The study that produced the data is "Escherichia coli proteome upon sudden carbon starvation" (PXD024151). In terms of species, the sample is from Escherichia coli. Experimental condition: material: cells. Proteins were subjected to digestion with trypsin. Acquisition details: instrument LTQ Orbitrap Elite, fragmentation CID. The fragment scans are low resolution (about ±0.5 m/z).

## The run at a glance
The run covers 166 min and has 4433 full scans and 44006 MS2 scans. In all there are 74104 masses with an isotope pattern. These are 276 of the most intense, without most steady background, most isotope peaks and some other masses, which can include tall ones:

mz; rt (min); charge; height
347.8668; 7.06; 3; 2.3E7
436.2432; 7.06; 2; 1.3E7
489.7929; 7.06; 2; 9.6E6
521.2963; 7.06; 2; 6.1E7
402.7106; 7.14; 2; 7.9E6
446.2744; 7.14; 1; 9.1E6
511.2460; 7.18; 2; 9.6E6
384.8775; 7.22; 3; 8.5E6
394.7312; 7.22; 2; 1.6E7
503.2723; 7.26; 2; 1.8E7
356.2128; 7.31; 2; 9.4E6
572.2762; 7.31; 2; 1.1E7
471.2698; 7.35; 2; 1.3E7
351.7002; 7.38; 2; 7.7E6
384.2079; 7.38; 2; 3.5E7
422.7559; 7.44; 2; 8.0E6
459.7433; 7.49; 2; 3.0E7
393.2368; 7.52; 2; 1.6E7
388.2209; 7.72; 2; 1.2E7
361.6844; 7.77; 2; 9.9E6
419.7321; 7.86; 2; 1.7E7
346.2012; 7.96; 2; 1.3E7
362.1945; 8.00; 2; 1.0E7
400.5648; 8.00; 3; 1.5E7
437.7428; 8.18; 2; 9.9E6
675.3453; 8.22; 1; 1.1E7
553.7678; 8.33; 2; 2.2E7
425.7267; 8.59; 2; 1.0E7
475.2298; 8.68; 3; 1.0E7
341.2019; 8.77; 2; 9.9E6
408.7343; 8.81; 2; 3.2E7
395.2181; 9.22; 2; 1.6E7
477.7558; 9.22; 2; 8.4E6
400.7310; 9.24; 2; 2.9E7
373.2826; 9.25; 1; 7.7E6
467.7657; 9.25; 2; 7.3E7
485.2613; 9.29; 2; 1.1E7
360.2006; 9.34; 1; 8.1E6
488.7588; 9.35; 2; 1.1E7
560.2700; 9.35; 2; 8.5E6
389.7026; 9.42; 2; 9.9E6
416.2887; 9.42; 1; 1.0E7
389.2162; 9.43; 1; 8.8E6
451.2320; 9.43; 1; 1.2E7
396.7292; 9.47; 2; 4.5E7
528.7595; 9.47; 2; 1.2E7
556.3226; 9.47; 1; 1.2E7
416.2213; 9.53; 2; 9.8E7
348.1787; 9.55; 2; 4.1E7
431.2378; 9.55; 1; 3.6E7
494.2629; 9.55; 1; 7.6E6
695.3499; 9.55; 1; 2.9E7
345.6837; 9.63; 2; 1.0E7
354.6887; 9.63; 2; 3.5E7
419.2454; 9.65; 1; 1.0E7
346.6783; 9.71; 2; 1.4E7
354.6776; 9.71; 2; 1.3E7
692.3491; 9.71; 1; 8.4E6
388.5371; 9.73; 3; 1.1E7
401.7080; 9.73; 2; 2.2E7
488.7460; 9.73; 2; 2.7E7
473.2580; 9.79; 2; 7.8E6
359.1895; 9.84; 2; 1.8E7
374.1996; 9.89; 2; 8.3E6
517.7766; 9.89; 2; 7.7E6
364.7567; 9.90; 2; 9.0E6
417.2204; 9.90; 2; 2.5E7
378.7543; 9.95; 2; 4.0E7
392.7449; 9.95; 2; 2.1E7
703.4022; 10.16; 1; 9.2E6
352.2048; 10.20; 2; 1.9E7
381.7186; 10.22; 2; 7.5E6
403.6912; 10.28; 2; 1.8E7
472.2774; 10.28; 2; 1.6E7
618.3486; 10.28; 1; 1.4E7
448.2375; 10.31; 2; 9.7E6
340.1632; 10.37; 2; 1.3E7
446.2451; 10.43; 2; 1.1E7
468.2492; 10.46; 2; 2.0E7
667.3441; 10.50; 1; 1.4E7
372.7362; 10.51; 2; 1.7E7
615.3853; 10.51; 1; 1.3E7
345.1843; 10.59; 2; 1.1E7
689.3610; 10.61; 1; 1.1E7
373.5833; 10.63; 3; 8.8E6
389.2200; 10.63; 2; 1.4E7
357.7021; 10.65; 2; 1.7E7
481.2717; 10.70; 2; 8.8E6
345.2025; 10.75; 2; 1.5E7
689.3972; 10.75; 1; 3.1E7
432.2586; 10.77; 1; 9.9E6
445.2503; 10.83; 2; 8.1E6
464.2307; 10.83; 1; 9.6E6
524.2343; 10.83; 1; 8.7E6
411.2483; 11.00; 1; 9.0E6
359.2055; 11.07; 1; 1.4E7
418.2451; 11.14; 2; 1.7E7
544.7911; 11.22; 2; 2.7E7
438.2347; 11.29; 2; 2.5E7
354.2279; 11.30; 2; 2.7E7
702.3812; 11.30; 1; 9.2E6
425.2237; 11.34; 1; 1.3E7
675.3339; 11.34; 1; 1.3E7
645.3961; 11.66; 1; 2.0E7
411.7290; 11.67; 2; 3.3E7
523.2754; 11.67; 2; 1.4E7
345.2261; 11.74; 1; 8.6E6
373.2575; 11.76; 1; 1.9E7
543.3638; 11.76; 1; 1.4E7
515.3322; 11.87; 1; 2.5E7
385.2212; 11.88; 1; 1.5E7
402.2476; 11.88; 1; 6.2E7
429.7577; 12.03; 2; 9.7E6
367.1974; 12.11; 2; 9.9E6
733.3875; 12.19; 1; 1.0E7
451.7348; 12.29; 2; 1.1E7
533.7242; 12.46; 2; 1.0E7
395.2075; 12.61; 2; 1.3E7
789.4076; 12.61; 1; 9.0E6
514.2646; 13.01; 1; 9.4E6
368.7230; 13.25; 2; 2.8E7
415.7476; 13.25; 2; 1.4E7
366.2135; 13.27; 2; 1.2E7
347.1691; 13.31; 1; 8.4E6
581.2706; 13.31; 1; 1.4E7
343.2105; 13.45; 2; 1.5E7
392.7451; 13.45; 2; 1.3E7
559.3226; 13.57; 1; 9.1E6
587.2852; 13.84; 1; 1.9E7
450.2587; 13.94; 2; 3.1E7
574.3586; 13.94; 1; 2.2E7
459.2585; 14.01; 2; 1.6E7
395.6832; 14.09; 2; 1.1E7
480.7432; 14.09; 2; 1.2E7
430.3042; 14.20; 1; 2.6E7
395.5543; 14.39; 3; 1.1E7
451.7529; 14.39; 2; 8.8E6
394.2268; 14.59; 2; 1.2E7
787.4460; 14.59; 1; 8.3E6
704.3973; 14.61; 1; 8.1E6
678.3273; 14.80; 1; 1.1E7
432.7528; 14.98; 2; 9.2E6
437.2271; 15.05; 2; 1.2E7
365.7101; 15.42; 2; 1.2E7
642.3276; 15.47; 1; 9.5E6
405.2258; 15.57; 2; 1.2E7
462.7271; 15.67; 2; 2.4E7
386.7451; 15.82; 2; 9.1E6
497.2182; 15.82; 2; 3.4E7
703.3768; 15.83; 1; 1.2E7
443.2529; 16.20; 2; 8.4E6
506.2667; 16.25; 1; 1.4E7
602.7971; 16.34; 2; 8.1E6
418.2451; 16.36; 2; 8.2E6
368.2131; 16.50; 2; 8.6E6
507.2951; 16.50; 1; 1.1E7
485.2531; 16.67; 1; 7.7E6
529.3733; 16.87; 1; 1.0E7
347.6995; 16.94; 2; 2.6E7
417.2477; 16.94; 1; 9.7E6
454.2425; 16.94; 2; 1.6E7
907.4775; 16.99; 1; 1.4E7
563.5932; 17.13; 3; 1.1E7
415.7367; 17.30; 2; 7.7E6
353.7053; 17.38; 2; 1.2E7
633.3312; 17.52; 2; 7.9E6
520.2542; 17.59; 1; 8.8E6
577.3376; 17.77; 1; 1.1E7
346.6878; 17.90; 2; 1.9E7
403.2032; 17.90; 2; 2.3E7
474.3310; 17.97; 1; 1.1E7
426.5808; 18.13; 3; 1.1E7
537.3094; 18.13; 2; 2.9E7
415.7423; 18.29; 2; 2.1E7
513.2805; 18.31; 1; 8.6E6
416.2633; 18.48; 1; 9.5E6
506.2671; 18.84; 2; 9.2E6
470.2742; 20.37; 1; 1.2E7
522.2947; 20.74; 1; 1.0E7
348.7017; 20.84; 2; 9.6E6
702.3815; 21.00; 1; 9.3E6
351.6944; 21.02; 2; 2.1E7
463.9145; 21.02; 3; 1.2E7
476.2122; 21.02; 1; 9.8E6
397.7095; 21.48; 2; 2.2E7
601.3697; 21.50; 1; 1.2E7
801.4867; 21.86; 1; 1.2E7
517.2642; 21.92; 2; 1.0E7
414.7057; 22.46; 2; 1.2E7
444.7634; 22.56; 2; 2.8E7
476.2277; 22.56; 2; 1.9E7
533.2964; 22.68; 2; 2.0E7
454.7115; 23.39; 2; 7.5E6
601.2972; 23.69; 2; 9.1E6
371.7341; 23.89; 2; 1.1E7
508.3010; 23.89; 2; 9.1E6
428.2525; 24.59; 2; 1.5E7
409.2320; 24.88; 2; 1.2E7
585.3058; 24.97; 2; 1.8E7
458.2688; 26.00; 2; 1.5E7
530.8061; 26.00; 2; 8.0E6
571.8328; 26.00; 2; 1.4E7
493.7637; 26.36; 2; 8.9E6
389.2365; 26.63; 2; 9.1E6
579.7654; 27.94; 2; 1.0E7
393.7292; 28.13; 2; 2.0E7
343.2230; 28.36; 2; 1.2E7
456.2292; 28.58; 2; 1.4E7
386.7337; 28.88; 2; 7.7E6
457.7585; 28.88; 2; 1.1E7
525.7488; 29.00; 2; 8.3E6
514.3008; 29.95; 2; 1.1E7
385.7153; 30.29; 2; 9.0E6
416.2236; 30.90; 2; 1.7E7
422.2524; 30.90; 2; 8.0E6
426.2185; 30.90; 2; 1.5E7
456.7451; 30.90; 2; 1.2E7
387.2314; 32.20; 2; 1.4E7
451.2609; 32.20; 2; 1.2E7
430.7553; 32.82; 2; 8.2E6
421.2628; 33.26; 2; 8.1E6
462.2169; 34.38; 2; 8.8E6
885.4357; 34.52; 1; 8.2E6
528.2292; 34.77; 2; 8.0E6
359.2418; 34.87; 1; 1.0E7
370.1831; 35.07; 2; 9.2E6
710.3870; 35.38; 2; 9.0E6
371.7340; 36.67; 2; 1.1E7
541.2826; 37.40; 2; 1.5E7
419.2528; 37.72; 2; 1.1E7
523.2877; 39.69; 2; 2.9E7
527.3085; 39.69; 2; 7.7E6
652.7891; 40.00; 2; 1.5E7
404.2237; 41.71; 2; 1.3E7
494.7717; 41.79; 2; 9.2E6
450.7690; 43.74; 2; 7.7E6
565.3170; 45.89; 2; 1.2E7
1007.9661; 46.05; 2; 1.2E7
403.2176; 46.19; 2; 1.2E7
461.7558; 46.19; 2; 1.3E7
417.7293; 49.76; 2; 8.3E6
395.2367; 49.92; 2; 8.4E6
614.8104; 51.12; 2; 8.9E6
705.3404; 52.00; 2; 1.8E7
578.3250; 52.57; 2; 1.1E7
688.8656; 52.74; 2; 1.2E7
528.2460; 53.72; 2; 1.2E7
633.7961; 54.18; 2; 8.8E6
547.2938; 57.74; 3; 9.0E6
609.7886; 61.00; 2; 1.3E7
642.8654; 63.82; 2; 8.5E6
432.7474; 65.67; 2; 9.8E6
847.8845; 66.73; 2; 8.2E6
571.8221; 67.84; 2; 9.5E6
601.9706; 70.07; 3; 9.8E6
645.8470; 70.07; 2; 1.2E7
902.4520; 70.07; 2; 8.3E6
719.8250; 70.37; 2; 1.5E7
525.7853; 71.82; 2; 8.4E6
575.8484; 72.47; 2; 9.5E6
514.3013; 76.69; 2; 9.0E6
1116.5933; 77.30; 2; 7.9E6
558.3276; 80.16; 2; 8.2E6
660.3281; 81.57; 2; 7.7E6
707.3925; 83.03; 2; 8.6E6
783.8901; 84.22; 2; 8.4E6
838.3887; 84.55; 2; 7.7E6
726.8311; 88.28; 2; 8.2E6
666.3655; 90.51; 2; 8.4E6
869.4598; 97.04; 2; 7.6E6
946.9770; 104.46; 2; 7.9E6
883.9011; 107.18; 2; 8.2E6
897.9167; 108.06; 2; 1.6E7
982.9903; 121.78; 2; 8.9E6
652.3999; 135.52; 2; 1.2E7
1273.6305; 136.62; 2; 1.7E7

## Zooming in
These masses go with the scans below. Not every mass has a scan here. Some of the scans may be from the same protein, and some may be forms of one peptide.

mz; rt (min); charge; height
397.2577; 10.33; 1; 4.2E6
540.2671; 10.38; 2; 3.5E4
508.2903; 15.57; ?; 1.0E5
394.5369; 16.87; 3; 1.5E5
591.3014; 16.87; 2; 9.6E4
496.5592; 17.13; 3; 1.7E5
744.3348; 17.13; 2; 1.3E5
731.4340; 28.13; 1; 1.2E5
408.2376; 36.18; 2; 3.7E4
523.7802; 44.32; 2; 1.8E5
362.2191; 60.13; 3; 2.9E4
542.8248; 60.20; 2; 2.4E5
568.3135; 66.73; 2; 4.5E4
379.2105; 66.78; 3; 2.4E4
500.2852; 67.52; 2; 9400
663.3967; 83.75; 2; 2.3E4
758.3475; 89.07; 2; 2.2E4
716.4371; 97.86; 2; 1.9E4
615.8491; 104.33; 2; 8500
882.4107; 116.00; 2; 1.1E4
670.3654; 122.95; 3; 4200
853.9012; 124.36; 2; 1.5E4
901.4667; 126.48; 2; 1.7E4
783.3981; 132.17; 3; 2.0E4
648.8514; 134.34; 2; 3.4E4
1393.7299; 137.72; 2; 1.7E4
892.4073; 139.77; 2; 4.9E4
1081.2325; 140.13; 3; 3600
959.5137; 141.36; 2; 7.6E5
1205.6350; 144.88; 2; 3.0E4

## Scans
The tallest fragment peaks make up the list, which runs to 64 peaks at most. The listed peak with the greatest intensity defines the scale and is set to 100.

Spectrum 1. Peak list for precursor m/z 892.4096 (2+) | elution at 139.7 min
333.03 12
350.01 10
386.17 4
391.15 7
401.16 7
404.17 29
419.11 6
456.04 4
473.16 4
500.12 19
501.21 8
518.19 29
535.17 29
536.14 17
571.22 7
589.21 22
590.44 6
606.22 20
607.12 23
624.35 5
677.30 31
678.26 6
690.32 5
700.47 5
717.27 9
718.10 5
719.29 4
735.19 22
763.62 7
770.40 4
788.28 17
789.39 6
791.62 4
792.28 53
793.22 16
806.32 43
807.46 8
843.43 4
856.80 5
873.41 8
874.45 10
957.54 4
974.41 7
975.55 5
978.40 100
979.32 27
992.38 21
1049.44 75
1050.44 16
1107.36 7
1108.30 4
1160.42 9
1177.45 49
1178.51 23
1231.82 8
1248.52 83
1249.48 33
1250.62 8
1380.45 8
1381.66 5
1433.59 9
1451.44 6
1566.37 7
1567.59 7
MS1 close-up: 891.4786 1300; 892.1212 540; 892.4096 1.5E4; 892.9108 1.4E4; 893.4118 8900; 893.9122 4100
Annotation: y3 +DAK (333.03), y4 +A (404.17), y5 +M (535.17), y6 +A (606.22), y7 +A (677.30), y8 +D (792.28), y9 +W (978.40), y10 +A (1049.44), y11 +Q (1177.45), y12 +A (1248.52), b3 +SFD (350.01), b5 +SV (536.14), b6 +A (607.12), b7 +Q (735.19), b8 +A (806.32), b9 +W (992.38), b10 +D (1107.36), b13 +AAM (1380.45), b14 +A (1451.44), y4-18 (386.17), b4-18 (419.11), b7-18 (717.27), b8-18 (788.28), b9-18 (974.41), b14-18 (1433.59), b5-18 or y5-17 (518.19), b6-18 or y6-17 (589.21), b11-18 or y11-17 (1160.42), y7 13C (678.26), b7-18 13C (718.10), y8 13C (793.22), b8 13C (807.46), b9-18 13C (975.55), y9 13C (979.32), y10 13C (1050.44), b10 13C (1108.30)
Peptide call: SFDSVAQAWDAAMADAK (almost certain)
From: Dihydrofolate synthase/folylpolyglutamate synthase (folC, P08192)

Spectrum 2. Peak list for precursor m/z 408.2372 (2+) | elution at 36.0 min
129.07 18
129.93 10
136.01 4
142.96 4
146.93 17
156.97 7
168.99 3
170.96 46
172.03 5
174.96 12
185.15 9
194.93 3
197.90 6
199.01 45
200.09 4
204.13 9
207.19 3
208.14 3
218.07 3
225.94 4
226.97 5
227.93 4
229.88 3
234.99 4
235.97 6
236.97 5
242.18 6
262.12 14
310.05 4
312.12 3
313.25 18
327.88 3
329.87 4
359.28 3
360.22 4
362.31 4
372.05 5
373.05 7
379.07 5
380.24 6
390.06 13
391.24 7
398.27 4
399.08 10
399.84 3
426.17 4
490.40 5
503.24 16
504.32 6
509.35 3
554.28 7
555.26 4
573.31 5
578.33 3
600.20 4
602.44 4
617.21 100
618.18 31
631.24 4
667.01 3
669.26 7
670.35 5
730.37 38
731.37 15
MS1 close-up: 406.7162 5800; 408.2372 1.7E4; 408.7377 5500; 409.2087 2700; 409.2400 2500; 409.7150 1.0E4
Annotation: y1 +K (146.93), y5 (503.24), y7 +GA (631.24), b2 +AI (185.15), b4 +GA (313.25), b8 (669.26), y1-18 (129.07), prec-18(2+) (399.08), y5 13C (504.32)
Peptide call: AIGAADGIK (about even)
From: Hexose-6-phosphate:phosphate antiporter (uhpT, P0AGC1), if the peptide is right

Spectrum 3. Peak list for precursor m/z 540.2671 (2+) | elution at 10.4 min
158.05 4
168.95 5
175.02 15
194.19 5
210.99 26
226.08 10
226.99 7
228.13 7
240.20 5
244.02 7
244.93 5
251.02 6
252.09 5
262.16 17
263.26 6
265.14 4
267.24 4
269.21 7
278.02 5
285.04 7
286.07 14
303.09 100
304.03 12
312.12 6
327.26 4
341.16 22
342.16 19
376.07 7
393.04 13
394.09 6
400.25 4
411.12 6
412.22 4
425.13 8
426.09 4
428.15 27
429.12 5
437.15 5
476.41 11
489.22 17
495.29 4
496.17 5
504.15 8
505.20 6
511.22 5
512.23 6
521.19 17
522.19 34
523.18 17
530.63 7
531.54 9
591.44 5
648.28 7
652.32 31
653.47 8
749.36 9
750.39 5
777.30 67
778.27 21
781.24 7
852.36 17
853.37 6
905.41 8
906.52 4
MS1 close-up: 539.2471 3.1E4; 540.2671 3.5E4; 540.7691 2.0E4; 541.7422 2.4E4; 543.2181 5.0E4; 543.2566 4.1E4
Annotation: y1 +R (175.02), y2 +Q (303.09), y4 +GE (489.22), y5 +Y (652.32), y6 +E (781.24), y7 +A (852.36), b2 +AR (228.13), b4 +AE (428.15), b6 +YG (648.28), b7 +E (777.30), b8 +Q (905.41), y1-17 (158.05), y2-17 (286.07), b2-17 (210.99), b4-17 (411.12), a7 (749.36), prec-18(2+) (531.54), b4 13C (429.12), y5 13C (653.47), b7 13C (778.27), y7 13C (853.37), b8 13C (906.52)
Peptide call: ARAEYGEQR (almost certain)
From: Protein FdhE (fdhE, P13024)

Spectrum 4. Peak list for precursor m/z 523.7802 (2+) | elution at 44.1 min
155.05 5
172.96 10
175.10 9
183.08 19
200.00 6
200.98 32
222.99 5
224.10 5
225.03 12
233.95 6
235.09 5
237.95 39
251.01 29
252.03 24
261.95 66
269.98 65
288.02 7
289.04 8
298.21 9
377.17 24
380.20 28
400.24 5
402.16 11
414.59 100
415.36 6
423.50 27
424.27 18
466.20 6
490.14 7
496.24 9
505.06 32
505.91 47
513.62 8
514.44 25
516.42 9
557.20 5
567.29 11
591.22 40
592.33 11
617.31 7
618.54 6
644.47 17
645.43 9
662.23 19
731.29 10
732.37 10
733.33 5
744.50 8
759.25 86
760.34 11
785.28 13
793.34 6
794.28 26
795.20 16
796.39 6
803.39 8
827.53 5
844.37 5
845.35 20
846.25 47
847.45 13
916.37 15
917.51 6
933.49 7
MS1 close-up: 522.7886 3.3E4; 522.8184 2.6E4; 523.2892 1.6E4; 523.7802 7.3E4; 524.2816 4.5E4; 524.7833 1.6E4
Annotation: y1 +R (175.10), y2 +I (288.02), y4 +EV (516.42), y5 +T (617.31), y7 +ND (846.25), b2 +VT (200.98), b7 (759.25), y2-18 (269.98), b2-18 (183.08), b3-17 (298.21), a2 (172.96), a8 (844.37), b7 13C (760.34), y7 13C (847.45)
Peptide call: VTNDTEVIR (almost certain)
From: Multidrug resistance-like ATP-binding protein MdlB (mdlB, P0AAG7)

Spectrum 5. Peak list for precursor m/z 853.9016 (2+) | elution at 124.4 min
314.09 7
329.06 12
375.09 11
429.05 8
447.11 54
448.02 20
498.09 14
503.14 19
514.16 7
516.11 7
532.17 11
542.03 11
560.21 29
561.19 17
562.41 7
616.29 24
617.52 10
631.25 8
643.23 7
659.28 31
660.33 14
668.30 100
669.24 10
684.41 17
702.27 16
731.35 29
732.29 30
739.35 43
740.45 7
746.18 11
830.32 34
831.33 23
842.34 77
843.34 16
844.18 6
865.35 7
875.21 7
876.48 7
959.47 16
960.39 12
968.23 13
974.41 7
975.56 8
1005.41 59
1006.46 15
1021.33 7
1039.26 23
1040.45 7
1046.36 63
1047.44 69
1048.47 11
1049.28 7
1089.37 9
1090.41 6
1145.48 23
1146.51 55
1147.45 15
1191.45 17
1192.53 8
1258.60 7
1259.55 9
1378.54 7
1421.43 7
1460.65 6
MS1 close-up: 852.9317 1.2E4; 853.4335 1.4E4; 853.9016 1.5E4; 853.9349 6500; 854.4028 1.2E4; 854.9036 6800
Annotation: y3 +GPR (329.06), y6 +PLE (668.30), y7 +A (739.35), y8 +C (842.34), y9 +Y (1005.41), y9(2+) (503.14), y10 +W (1191.45), y12 +DD (1421.43), b5 (516.11), b6 +W (702.27), b7 +Y (865.35), b8 +C (968.23), b9 +A (1039.26), b12 +PLE (1378.54), b5-18 (498.09), b9-18 (1021.33), y6 13C (669.24), y7 13C (740.45), y8 13C (843.34), y9 13C (1006.46), b9 13C (1040.45), y10 13C (1192.53)
Peptide call: SVVDDWYCAPLEGPR (almost certain)
From: Dihydrofolate synthase/folylpolyglutamate synthase (folC, P08192)

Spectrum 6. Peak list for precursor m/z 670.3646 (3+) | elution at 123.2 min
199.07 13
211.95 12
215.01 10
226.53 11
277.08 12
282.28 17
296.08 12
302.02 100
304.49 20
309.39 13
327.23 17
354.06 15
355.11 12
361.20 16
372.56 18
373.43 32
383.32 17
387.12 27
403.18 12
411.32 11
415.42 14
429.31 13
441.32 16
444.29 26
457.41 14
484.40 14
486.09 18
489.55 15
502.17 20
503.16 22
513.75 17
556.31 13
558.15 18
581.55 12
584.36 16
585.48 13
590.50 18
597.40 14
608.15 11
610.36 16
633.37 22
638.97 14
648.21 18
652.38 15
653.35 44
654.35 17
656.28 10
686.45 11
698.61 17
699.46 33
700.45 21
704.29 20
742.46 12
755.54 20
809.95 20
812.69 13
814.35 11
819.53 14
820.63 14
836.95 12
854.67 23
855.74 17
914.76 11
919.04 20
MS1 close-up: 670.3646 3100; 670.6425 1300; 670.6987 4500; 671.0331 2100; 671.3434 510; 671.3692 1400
Annotation: y3 +GER (361.20), y6 +PLQ (699.46), y7 +L (812.69), y15(2+) (854.67), b4 (373.43), b5 +E (502.17), b3 or y5(2+) (302.02), y12(2+) or b13(2+) (704.29)
Peptide call: SDVAETLDPLRLPLQGER (almost certain)
From: RecBCD enzyme subunit RecB (recB, P08394)

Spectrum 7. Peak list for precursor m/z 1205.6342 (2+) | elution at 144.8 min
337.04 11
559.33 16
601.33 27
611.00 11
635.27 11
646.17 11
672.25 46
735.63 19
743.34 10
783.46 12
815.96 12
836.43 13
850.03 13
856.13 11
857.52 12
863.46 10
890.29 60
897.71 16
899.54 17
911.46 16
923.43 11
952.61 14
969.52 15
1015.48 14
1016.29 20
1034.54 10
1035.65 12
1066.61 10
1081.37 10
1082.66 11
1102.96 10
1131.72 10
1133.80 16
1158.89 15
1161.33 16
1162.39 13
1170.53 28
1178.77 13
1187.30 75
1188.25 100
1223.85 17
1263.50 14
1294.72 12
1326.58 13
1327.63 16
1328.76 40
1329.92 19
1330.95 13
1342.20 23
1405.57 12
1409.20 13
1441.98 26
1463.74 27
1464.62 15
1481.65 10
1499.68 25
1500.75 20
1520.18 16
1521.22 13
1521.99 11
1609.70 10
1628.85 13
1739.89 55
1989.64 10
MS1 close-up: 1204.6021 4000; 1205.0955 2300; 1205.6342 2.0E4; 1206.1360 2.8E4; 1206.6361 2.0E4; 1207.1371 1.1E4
Annotation: y5 (601.33), y6 +A (672.25), y7 +A (743.34), y8 +F (890.29), y11 +ALI (1187.30), y15 (1499.68), b7 (783.46), b8 +Q (911.46), b13 (1294.72), y11-17 (1170.53), y13-18 (1327.63), y13-17 (1328.76), y15-18 (1481.65), y16-18 (1609.70), b6-17 (635.27), y13-17 13C (1329.92), y15 13C (1500.75)
Peptide call: [-17.0265]-QALVEQMQPGSAALIFAAPEVTR (highly likely)
From: Xaa-Pro aminopeptidase (pepP, P15034)

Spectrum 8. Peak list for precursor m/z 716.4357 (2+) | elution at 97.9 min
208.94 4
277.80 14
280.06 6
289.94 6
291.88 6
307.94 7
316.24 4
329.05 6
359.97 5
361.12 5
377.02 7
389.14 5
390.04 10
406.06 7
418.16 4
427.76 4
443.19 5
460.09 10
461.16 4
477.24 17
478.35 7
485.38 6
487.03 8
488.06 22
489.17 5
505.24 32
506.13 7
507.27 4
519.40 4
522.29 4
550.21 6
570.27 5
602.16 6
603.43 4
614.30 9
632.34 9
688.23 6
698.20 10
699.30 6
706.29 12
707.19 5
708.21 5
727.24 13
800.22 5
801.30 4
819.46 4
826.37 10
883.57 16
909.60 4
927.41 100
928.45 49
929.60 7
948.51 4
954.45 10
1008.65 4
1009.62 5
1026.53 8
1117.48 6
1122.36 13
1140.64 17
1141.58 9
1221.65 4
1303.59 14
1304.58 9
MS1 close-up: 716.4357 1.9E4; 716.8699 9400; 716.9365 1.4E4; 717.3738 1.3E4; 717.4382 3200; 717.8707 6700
Annotation: y4 (418.16), y6 +LT (632.34), y9 +PVV (927.41), y10 +V (1026.53), y11 +N (1140.64), y12 +Y (1303.59), b3 +KYN (406.06), b4 +V (505.24), b5 +P (602.16), y6-18 (614.30), y10-18 (1008.65), y10-17 (1009.62), b3-17 (389.14), b4-17 (488.06), a4 (477.24), b4-17 13C (489.17), b4 13C (506.13), y9 13C (928.45), y11 13C (1141.58), y12 13C (1304.58)
Peptide call: KYNVPVVLTLGTK (almost certain)
From: Guanosine-inosine kinase (gsk, P0AEW8)

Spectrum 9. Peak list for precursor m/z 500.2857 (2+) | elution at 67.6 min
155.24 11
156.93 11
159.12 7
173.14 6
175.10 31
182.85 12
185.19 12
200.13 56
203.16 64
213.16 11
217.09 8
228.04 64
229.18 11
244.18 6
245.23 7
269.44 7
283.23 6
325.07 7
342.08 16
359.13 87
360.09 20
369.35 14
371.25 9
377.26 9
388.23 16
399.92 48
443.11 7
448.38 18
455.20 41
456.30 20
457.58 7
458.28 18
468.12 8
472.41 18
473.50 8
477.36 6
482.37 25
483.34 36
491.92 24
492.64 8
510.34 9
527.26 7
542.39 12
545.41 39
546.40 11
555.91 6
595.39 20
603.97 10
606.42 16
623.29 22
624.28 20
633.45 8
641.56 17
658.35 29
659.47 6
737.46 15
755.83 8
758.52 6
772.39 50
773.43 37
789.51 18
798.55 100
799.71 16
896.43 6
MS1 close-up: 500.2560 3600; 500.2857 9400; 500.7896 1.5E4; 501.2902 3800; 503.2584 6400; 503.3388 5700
Annotation: y1 +R (175.10), y3 +PS (359.13), y4 +V (458.28), y5 +S (545.41), y6 +L (658.35), y7 +N (772.39), b2 +NI (228.04), b3 +N (342.08), b4 +L (455.20), b5 +S (542.39), y2-18 (244.18), y2-17 (245.23), y5-18 (527.26), b3-17 (325.07), b6-18 (623.29), a2 (200.13), y3 13C (360.09), y5 13C (546.40), y6 13C (659.47)
Peptide call: NINLSVPSR (almost certain)
From: Multidrug resistance-like ATP-binding protein MdlB (mdlB, P0AAG7)

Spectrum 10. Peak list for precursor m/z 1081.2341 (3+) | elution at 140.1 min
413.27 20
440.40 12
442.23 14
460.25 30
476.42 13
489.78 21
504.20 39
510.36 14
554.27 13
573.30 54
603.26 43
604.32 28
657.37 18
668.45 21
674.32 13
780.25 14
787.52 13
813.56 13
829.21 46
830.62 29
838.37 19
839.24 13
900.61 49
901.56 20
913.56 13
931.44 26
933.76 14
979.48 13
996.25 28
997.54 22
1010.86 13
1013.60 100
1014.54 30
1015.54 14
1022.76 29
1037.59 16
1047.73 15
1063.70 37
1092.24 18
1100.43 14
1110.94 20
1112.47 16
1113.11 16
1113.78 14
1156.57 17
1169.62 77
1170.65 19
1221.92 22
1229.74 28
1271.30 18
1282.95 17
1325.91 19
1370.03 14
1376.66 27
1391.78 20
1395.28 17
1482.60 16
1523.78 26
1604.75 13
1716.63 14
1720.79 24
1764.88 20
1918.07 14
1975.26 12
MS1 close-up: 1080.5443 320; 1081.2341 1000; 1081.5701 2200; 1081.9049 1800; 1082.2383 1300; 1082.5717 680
Annotation: y4 (460.25), y5 +L (573.30), y8 +AQQ (900.61), y9 +L (1013.60), y11 +GV (1169.62), y18(2+) (979.48), y22(2+) (1156.57), b5 (603.26), b8 +VTQ (931.44), b24(2+) (1271.30), b26(2+) +QL (1391.78), y4-18 (442.23), a6 (674.32), y21(2+) or y10 (1112.47), y8 13C (901.56), y9 13C (1014.54), y11 13C (1170.65)
Peptide call: VPQDYVTQSGPLREMNGSLGVLAQQLQNAK (highly likely)
From: Uncharacterized protein YiaF (yiaF, P0ADK2)

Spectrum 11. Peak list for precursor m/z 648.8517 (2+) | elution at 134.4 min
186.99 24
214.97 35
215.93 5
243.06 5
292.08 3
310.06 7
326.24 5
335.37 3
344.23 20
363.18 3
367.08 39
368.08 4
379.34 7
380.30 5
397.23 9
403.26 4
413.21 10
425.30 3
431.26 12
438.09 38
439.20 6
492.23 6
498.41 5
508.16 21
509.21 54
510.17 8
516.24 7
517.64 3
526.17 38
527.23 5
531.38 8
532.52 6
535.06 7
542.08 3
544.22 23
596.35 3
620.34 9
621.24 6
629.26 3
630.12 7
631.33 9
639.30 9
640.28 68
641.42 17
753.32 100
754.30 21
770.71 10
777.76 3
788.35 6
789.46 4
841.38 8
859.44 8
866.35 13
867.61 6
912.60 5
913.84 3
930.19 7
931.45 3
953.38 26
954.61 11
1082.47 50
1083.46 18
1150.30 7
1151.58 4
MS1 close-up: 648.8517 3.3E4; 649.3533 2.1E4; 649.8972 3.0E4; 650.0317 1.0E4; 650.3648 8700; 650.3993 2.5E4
Annotation: y2 +YK (310.06), y3 +G (367.08), y4 +A (438.09), y5 +A (509.21), y6 +M (640.28), y7 +L (753.32), y8 +I (866.35), y9 +S (953.38), y10 +E (1082.47), b2 +TL (214.97), b3 +E (344.23), b4 +S (431.26), b5 +I (544.22), b7 +LM (788.35), b8 +A (859.44), y2-18 (292.08), y5-17 (492.23), b3-18 (326.24), b4-18 (413.21), b5-18 (526.17), b6-18 (639.30), b8-18 (841.38), a2 (186.99), a4 (403.26), a5 (516.24), y3 13C (368.08), y4 13C (439.20), y5 13C (510.17), b5-18 13C (527.23), y6 13C (641.42), y7 13C (754.30), y10 13C (1083.46)
Peptide call: TLESILMAAGYK (almost certain)
From: Dihydrofolate synthase/folylpolyglutamate synthase (folC, P08192)

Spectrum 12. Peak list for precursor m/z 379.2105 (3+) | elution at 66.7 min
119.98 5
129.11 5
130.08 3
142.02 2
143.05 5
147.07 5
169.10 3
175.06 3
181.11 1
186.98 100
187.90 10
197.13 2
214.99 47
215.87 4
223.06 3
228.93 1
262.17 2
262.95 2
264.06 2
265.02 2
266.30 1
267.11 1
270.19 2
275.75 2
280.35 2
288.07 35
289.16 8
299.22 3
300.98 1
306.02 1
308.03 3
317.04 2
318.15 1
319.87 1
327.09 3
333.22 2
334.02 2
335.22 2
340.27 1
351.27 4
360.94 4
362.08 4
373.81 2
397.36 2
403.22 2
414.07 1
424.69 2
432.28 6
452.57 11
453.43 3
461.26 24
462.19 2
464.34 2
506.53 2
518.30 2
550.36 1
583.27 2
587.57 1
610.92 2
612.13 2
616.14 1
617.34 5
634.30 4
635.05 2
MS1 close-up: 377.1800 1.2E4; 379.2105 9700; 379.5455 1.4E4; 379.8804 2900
Annotation: y1 +R (175.06), y2 +L (288.07), y7(2+) (461.26), b2 +TL (214.99), b7(2+) (424.69), b2-18 (197.13), a2 (186.98), y7-18(2+) or y7-17(2+) (452.57), F immonium (119.98)
Peptide call: TLQDKFDLR (almost certain)
From: Trk system potassium uptake protein TrkA (trkA, P0AGJ0)

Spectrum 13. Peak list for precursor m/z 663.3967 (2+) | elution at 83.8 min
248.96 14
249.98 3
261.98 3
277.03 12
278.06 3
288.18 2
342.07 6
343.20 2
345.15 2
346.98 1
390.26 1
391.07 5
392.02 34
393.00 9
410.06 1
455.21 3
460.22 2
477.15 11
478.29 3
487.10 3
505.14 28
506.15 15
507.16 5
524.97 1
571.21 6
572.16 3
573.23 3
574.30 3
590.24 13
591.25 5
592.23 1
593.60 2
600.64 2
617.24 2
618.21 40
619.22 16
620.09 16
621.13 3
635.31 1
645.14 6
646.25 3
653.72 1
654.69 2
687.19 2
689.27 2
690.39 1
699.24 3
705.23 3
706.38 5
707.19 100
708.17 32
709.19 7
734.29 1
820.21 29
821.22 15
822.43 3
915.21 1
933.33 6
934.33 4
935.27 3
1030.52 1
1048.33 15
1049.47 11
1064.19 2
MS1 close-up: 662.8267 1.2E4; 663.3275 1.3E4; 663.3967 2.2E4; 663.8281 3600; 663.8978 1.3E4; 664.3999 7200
Annotation: none
Peptide call: no reliable match

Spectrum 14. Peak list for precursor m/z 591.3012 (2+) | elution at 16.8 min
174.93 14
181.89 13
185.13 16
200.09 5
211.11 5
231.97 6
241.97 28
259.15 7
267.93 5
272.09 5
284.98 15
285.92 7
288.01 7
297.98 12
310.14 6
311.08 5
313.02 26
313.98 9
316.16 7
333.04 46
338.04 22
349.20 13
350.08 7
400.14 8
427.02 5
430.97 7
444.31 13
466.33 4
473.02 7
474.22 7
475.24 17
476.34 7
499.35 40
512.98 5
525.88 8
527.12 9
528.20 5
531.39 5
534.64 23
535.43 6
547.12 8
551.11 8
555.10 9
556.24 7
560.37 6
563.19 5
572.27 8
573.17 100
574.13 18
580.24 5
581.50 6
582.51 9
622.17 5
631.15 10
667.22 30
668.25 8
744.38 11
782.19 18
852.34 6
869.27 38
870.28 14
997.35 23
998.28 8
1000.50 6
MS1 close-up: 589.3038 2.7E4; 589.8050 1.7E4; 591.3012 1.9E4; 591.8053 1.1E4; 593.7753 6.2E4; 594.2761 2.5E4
Annotation: y1 +R (174.93), y2 +Y (338.04), y4 +NK (580.24), y5 +S (667.22), y6 +D (782.19), y7 +S (869.27), y9 +GA (997.35), y9(2+) (499.35), y10(2+) +A (534.64), b2 +LA (185.13), b3 +G (241.97), b4 +A (313.02), b5 +S (400.14), y4-17 (563.19), y7-17 (852.34), a4 (284.98), y5 13C (668.25), y7 13C (870.28), y9 13C (998.28)
Peptide call: LAGASDSNKYR (almost certain)
From: Bifunctional aspartokinase/homoserine dehydrogenase 2 (metL, P00562)

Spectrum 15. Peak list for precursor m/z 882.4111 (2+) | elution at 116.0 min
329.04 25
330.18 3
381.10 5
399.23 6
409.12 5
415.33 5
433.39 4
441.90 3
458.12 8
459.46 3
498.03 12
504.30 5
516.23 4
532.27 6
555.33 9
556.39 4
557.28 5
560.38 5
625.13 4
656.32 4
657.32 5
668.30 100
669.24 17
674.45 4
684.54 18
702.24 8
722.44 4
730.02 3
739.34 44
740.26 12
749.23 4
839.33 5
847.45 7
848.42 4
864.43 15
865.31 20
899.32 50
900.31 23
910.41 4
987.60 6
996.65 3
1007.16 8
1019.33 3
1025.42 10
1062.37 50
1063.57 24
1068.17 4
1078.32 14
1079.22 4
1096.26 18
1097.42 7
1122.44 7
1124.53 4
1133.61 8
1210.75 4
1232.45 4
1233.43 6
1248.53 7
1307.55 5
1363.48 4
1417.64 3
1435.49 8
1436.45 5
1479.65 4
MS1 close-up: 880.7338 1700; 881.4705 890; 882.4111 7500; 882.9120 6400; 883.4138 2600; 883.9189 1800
Against scan 5, this peptide measures about 57.02 Da heavier. Recurring here: scan 5's b5, b6, b7, y3, y6 and y7. Moved by the same mass: scan 5's b8 to 1025.42, b9 to 1096.26, b12 to 1435.49, y8 to 899.32, y9 to 1062.37.
Annotation: y3 +GPR (329.04), y4 +E (458.12), y6 +PL (668.30), y7 +A (739.34), y8 +C[+57.0215] (899.32), y9 +Y (1062.37), y10 +W (1248.53), y11 +D (1363.48), b5 (516.23), b6 +W (702.24), b7 +Y (865.31), b8 +C[+57.0215] (1025.42), b9 +A (1096.26), b12 +PLE (1435.49), b5-18 (498.03), b8-18 (1007.16), b9-18 (1078.32), b12-18 (1417.64), y6 13C (669.24), y7 13C (740.26), y8 13C (900.31), y9 13C (1063.57), b9-18 13C (1079.22), b9 13C (1097.42), b12 13C (1436.45)
Peptide call: SVVDDWYC[+57.0215]APLEGPR (almost certain)
From: Dihydrofolate synthase/folylpolyglutamate synthase (folC, P08192)

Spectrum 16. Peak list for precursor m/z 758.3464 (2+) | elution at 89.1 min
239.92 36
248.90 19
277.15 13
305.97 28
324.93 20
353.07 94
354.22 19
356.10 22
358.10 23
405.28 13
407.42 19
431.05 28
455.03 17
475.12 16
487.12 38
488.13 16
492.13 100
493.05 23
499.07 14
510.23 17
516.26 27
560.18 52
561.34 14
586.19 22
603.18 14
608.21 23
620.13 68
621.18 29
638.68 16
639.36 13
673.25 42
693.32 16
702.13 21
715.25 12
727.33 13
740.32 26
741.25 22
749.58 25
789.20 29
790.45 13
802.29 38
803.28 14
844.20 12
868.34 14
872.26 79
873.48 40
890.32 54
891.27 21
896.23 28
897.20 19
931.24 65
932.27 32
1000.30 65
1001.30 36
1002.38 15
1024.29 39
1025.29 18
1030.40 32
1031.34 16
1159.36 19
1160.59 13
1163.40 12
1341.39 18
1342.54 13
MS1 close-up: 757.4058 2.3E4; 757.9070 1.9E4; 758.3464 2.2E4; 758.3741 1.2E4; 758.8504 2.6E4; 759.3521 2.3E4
Annotation: y2 +MR (305.97), y3 +W (492.13), y4 +Q (620.13), y6 +DH (872.26), y7 +Q (1000.30), y8 +Y (1163.40), y9(2+) +L (638.68), b2 +[-17.0265]-QQ (239.92), b3 +L (353.07), b7 (896.23), b8 +Q (1024.29), b10 +WM (1341.39), y3-17 (475.12), y4-17 (603.18), b4-17 (499.07), b3 13C (354.22), y3 13C (493.05), y4 13C (621.18), b7 13C (897.20), y7 13C (1001.30), b8 13C (1025.29), b10 13C (1342.54)
Peptide call: [-17.0265]-QQLYQDHQWMR (almost certain)
From: Respiratory nitrate reductase 1 alpha chain (narG, P09152)

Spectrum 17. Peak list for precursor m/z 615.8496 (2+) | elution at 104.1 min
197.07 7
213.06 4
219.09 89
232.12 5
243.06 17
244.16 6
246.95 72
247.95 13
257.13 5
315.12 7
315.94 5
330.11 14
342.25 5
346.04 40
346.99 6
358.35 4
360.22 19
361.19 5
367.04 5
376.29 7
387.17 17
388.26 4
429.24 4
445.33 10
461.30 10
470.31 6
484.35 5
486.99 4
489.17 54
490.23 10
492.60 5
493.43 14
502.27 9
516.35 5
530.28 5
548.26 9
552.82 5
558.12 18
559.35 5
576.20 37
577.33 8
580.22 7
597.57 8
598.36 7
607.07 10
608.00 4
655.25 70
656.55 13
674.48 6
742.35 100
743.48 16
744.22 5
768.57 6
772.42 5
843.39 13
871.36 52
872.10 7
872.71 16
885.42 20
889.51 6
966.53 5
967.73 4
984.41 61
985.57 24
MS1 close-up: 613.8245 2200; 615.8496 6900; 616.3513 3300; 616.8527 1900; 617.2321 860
Annotation: y2 +GR (232.12), y3 +N (346.04), y4 +V (445.33), y6 +PL (655.25), y7 +S (742.35), y8 +E (871.36), y9 +L (984.41), b2 +FV (246.95), b3 +L (360.22), b4 +E (489.17), b5 +S (576.20), b8 +PLV (885.42), y9-18 (966.53), b3-18 (342.25), a2 (219.09), a5 (548.26), y5 or b5-18 (558.12), prec-18(2+) (607.07), b3 13C (361.19), b4 13C (490.23), b5 13C (577.33), y7 13C (743.48), y9 13C (985.57)
Peptide call: FVLESPLVNGR (almost certain)
From: Inner membrane protein YbbJ (ybbJ, P0AAS3)

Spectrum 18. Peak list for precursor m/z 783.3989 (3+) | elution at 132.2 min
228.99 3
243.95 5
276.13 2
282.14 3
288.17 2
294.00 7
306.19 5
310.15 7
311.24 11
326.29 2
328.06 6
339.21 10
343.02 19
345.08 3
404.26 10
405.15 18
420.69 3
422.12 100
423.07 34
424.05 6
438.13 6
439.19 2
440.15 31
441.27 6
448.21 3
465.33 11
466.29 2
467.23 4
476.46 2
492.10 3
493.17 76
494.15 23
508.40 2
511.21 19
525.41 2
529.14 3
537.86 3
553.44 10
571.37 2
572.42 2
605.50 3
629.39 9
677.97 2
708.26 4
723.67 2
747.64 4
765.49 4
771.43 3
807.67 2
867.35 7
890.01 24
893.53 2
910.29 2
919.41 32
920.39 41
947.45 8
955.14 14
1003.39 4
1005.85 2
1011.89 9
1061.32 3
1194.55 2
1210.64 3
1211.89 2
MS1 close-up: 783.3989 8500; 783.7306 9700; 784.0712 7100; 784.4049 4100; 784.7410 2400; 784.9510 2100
Annotation: y2 +MR (306.19), y7 (867.35), y15(2+) (919.41), y16(2+) +A (955.14), b3 +[-17.0265]-QNL (339.21), b4 +T (440.15), b5 +A (511.21), y2-18 (288.17), b4-18 (422.12), b5-18 (493.17), a3 (311.24), b4-18 13C (423.07), b4 13C (441.27), b5-18 13C (494.15)
Peptide call: [-17.0265]-QNLTAPATMIDWRPVVHEMR (highly likely)
From: Xaa-Pro aminopeptidase (pepP, P15034)

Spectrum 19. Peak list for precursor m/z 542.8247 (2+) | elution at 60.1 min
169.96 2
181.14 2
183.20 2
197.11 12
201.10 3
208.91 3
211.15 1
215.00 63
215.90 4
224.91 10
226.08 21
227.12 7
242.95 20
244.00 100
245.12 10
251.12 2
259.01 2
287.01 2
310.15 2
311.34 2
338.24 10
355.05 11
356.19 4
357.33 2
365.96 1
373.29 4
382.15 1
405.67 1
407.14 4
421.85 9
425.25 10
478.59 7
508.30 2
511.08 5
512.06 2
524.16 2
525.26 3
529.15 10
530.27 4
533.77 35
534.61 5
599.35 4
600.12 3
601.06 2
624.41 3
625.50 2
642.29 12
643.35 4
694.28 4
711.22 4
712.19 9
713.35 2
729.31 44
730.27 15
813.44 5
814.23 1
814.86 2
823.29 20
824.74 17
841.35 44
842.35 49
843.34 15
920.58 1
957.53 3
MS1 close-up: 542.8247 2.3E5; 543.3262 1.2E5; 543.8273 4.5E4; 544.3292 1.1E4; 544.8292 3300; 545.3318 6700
Annotation: y2 +PK (244.00), y4 +RE (529.15), y5 +L (642.29), y6 +S (729.31), y7 +L (842.35), y7(2+) (421.85), b2 +EI (242.95), b7 (841.35), y2-18 (226.08), y3-18 (355.05), y4-18 (511.08), y6-18 (711.22), b2-18 (224.91), b4-18 (425.25), b6-18 (694.28), b7-18 (823.29), a2 (215.00), a7 (813.44), b6 or y6-17 (712.19), prec-18(2+) (533.77), y4 13C (530.27), y5 13C (643.35), y6 13C (730.27), y7 13C (843.34)
Peptide call: EILSLREPK (almost certain)
From: Hypoxanthine phosphoribosyltransferase (hpt, P0A9M2)

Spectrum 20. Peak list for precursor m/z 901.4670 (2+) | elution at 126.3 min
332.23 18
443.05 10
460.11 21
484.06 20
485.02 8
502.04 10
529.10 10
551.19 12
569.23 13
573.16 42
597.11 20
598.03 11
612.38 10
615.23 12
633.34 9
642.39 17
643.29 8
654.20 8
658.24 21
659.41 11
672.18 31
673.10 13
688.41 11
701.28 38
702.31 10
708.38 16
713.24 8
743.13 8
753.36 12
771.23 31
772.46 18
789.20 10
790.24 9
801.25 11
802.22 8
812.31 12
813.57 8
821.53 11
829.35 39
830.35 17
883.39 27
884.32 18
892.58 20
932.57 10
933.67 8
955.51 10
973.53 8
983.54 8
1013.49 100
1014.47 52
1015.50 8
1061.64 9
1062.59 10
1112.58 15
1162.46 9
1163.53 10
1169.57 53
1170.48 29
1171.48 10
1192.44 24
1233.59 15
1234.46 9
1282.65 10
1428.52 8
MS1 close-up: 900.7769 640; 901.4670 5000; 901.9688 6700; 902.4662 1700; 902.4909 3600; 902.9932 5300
Relative to scan 10, the neutral mass is about 1439.76 Da lighter. Recurring here: that scan's y4, y5, y9 and y11.
Annotation: y3 +NAK (332.23), y4 +Q (460.11), y5 +L (573.16), y6 +Q (701.28), y7 +Q (829.35), y9 +LA (1013.49), y10 +V (1112.58), y11 +G (1169.57), y12 +L (1282.65), b8 (789.20), b10 +LA (973.53), y7-17 (812.31), y8-17 (883.39), b5-18 (502.04), b6-18 (615.23), b7-18 (672.18), b8-18 or y15(2+) (771.23), prec-18(2+) (892.58), y6 13C (702.31), y7 13C (830.35), y9 13C (1014.47), y11 13C (1170.48)
Peptide call: EMN[+0.9840]GSLGVLAQQLQNAK (highly likely)
From: Uncharacterized protein YiaF (yiaF, P0ADK2)

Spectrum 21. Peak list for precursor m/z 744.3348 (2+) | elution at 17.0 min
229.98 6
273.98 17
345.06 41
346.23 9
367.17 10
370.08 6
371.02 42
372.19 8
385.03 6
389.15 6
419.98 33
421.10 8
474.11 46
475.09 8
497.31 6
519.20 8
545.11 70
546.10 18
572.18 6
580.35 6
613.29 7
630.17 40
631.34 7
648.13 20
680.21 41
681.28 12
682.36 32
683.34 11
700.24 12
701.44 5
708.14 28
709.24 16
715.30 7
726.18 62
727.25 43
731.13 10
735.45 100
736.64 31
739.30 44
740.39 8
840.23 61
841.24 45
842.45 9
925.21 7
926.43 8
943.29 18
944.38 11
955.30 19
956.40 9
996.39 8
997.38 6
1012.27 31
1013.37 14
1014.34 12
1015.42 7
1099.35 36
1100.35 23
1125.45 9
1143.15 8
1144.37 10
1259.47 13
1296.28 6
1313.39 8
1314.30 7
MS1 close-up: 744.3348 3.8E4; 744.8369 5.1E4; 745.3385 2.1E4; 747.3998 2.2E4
Annotation: y2 +VR (273.98), y3 +A (345.06), y4 +E (474.11), y5 +A (545.11), y6 +H (682.36), y7 +G (739.30), y7(2+) (370.08), y8 +T (840.23), y9 +D (955.30), y10 +G (1012.27), y11 +S (1099.35), y12 +C[+57.0215] (1259.47), y13(2+) +V (680.21), b3 +EVC[+57.0215] (389.15), b6 +SGD (648.13), b9 +TGH (943.29), b11 +AE (1143.15), b11(2+) (572.18), b13 +AV (1313.39), b3-18 (371.02), b7-18 (731.13), b9-18 (925.21), b10-18 (996.39), b11-18 (1125.45), y12(2+) or b6-18 (630.17), prec-18(2+) (735.45), b3-18 13C (372.19), y4 13C (475.09), y5 13C (546.10), y6 13C (683.34), y7 13C (740.39), b9 13C (944.38), y9 13C (956.40), b10-18 13C (997.38), y10 13C (1013.37), y11 13C (1100.35), b13 13C (1314.30)
Peptide call: EVC[+57.0215]SGDTGHAEAVR (almost certain)
From: Peptide methionine sulfoxide reductase MsrA (msrA, Q8XCG3)

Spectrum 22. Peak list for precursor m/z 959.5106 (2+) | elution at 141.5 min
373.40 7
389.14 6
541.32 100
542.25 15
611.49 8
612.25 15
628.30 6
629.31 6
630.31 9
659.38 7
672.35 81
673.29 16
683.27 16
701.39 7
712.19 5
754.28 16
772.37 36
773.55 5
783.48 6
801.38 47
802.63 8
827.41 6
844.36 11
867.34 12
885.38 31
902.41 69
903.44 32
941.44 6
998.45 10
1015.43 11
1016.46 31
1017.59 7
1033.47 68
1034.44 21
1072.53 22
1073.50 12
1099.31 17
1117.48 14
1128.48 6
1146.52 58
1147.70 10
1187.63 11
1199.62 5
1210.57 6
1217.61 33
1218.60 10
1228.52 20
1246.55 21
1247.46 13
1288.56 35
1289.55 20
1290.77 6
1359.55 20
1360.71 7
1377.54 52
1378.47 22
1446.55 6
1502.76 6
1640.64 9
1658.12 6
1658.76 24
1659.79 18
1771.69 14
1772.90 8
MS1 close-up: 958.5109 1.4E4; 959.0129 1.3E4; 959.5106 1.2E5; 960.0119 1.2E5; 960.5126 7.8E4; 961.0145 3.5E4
Annotation: y3 +IIK (373.40), y5 +PA (541.32), y6 +M (672.35), y7 +E (801.38), y8 +T (902.41), y9 +M (1033.47), y10 +L (1146.52), y11 +A (1217.61), y12 +A (1288.56), b7 (630.31), b8 +A (701.39), b9 +A (772.37), b10 +L (885.38), b11 +M (1016.46), b12 +T (1117.48), b13 +E (1246.55), b14 +M (1377.54), b17 +PAI (1658.76), b18 +I (1771.69), y7-18 (783.48), y9-18 (1015.43), y10-18 (1128.48), y11-18 (1199.62), b7-18 (612.25), b8-18 (683.27), b9-18 (754.28), b10-18 (867.34), b11-18 (998.45), b13-18 (1228.52), b14-18 or y13 (1359.55), y5 13C (542.25), b9 13C (773.55), y8 13C (903.44), b11 13C (1017.59), y9 13C (1034.44), y10 13C (1147.70), y11 13C (1218.60), b13 13C (1247.46), y12 13C (1289.55), b14 13C (1378.47), b17 13C (1659.79)
Peptide call: ITDAASAAALMTEMPAIIK (almost certain)
From: Protein YffB (yffB, P24178)

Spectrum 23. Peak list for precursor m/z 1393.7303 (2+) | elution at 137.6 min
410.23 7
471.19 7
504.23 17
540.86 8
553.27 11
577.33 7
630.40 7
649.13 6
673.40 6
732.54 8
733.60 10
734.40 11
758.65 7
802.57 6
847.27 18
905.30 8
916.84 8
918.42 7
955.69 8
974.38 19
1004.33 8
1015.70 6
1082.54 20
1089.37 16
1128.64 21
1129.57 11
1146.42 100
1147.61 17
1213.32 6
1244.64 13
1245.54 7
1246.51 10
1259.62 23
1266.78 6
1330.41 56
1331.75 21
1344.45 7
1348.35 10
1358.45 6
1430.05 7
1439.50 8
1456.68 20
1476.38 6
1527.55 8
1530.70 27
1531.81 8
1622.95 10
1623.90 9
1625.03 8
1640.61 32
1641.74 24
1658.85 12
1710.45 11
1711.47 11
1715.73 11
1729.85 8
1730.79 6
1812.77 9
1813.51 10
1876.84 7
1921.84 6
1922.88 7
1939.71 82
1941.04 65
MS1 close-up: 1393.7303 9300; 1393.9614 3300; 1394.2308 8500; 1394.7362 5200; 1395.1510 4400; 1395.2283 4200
Annotation: y4 (504.23), y6 +DL (732.54), y9 +GAN (974.38), y10 +D (1089.37), y11 +G (1146.42), y12 +I (1259.62), y13 +A (1330.41), y15 +TV (1530.70), y16 +Q (1658.85), y17 +A (1729.85), y19 +PL (1939.71), b6 (734.40), b7 +I (847.27), b10 +PLA (1128.64), b13 +QTV (1456.68), b14 +A (1527.55), b15 +I (1640.61), b17 +GD (1812.77), b19 +GA (1941.04), y19-18 (1921.84), y21-18(2+) (1082.54), b13-17 (1439.50), b15-18 (1622.95), a5 (577.33), b10 13C (1129.57), y11 13C (1147.61), y15 13C (1531.81), b15-18 13C (1623.90), b15 13C (1641.74), y17 13C (1730.79)
Peptide call: LAQEYEIPLAQTVAIGDGANDLPM[+15.9949]IK (almost certain)
From: Phosphoserine phosphatase (serB, P0AGB1)

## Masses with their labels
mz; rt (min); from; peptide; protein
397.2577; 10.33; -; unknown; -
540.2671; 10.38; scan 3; ARAEYGEQR; fdhE
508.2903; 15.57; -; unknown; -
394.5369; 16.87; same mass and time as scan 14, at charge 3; LAGASDSNKYR; metL
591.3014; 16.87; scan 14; LAGASDSNKYR; metL
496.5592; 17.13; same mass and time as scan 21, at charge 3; EVC[+57.0215]SGDTGHAEAVR; msrA
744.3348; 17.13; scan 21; EVC[+57.0215]SGDTGHAEAVR; msrA
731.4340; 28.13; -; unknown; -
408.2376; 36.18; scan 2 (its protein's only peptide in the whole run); AIGAADGIK (only a guess); uhpT, if the peptide is right (rests on one peptide)
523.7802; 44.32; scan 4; VTNDTEVIR; mdlB
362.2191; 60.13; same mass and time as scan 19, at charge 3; EILSLREPK; hpt
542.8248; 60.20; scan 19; EILSLREPK; hpt
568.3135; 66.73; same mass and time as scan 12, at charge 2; TLQDKFDLR; trkA
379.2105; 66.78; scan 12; TLQDKFDLR; trkA
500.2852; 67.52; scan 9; NINLSVPSR; mdlB
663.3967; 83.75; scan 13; unknown; -
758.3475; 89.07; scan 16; [-17.0265]-QQLYQDHQWMR; narG
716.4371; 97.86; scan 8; KYNVPVVLTLGTK; gsk
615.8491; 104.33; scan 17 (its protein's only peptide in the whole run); FVLESPLVNGR; ybbJ (rests on one peptide)
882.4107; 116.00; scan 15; SVVDDWYC[+57.0215]APLEGPR; folC
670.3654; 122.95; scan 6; SDVAETLDPLRLPLQGER; recB
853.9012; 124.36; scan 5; SVVDDWYCAPLEGPR; folC
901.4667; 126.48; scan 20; EMN[+0.9840]GSLGVLAQQLQNAK; yiaF
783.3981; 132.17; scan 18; [-17.0265]-QNLTAPATMIDWRPVVHEMR; pepP
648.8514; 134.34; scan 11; TLESILMAAGYK; folC
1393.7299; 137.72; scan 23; LAQEYEIPLAQTVAIGDGANDLPM[+15.9949]IK; serB
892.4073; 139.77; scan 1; SFDSVAQAWDAAMADAK; folC
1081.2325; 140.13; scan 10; VPQDYVTQSGPLREMNGSLGVLAQQLQNAK; yiaF
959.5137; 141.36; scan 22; ITDAASAAALMTEMPAIIK; yffB
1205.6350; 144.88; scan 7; [-17.0265]-QALVEQMQPGSAALIFAAPEVTR; pepP

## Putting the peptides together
- Scans 1, 5, 11 and 15: 3 peptides of Dihydrofolate synthase/folylpolyglutamate synthase (folC, P08192). These scans cover residues 66-77, 347-361 and 377-393 of its 422 residues.
- Scans 4 and 9: 2 peptides of Multidrug resistance-like ATP-binding protein MdlB (mdlB, P0AAG7). These scans cover residues 128-136 and 359-367 of its 593 residues.
- Scans 7 and 18: 2 peptides of Xaa-Pro aminopeptidase (pepP, P15034). These scans cover residues 14-36 and 155-174 of its 441 residues.
- Scans 10 and 20: 2 peptides of Uncharacterized protein YiaF (yiaF, P0ADK2). These scans cover residues 100-129 of its 236 residues.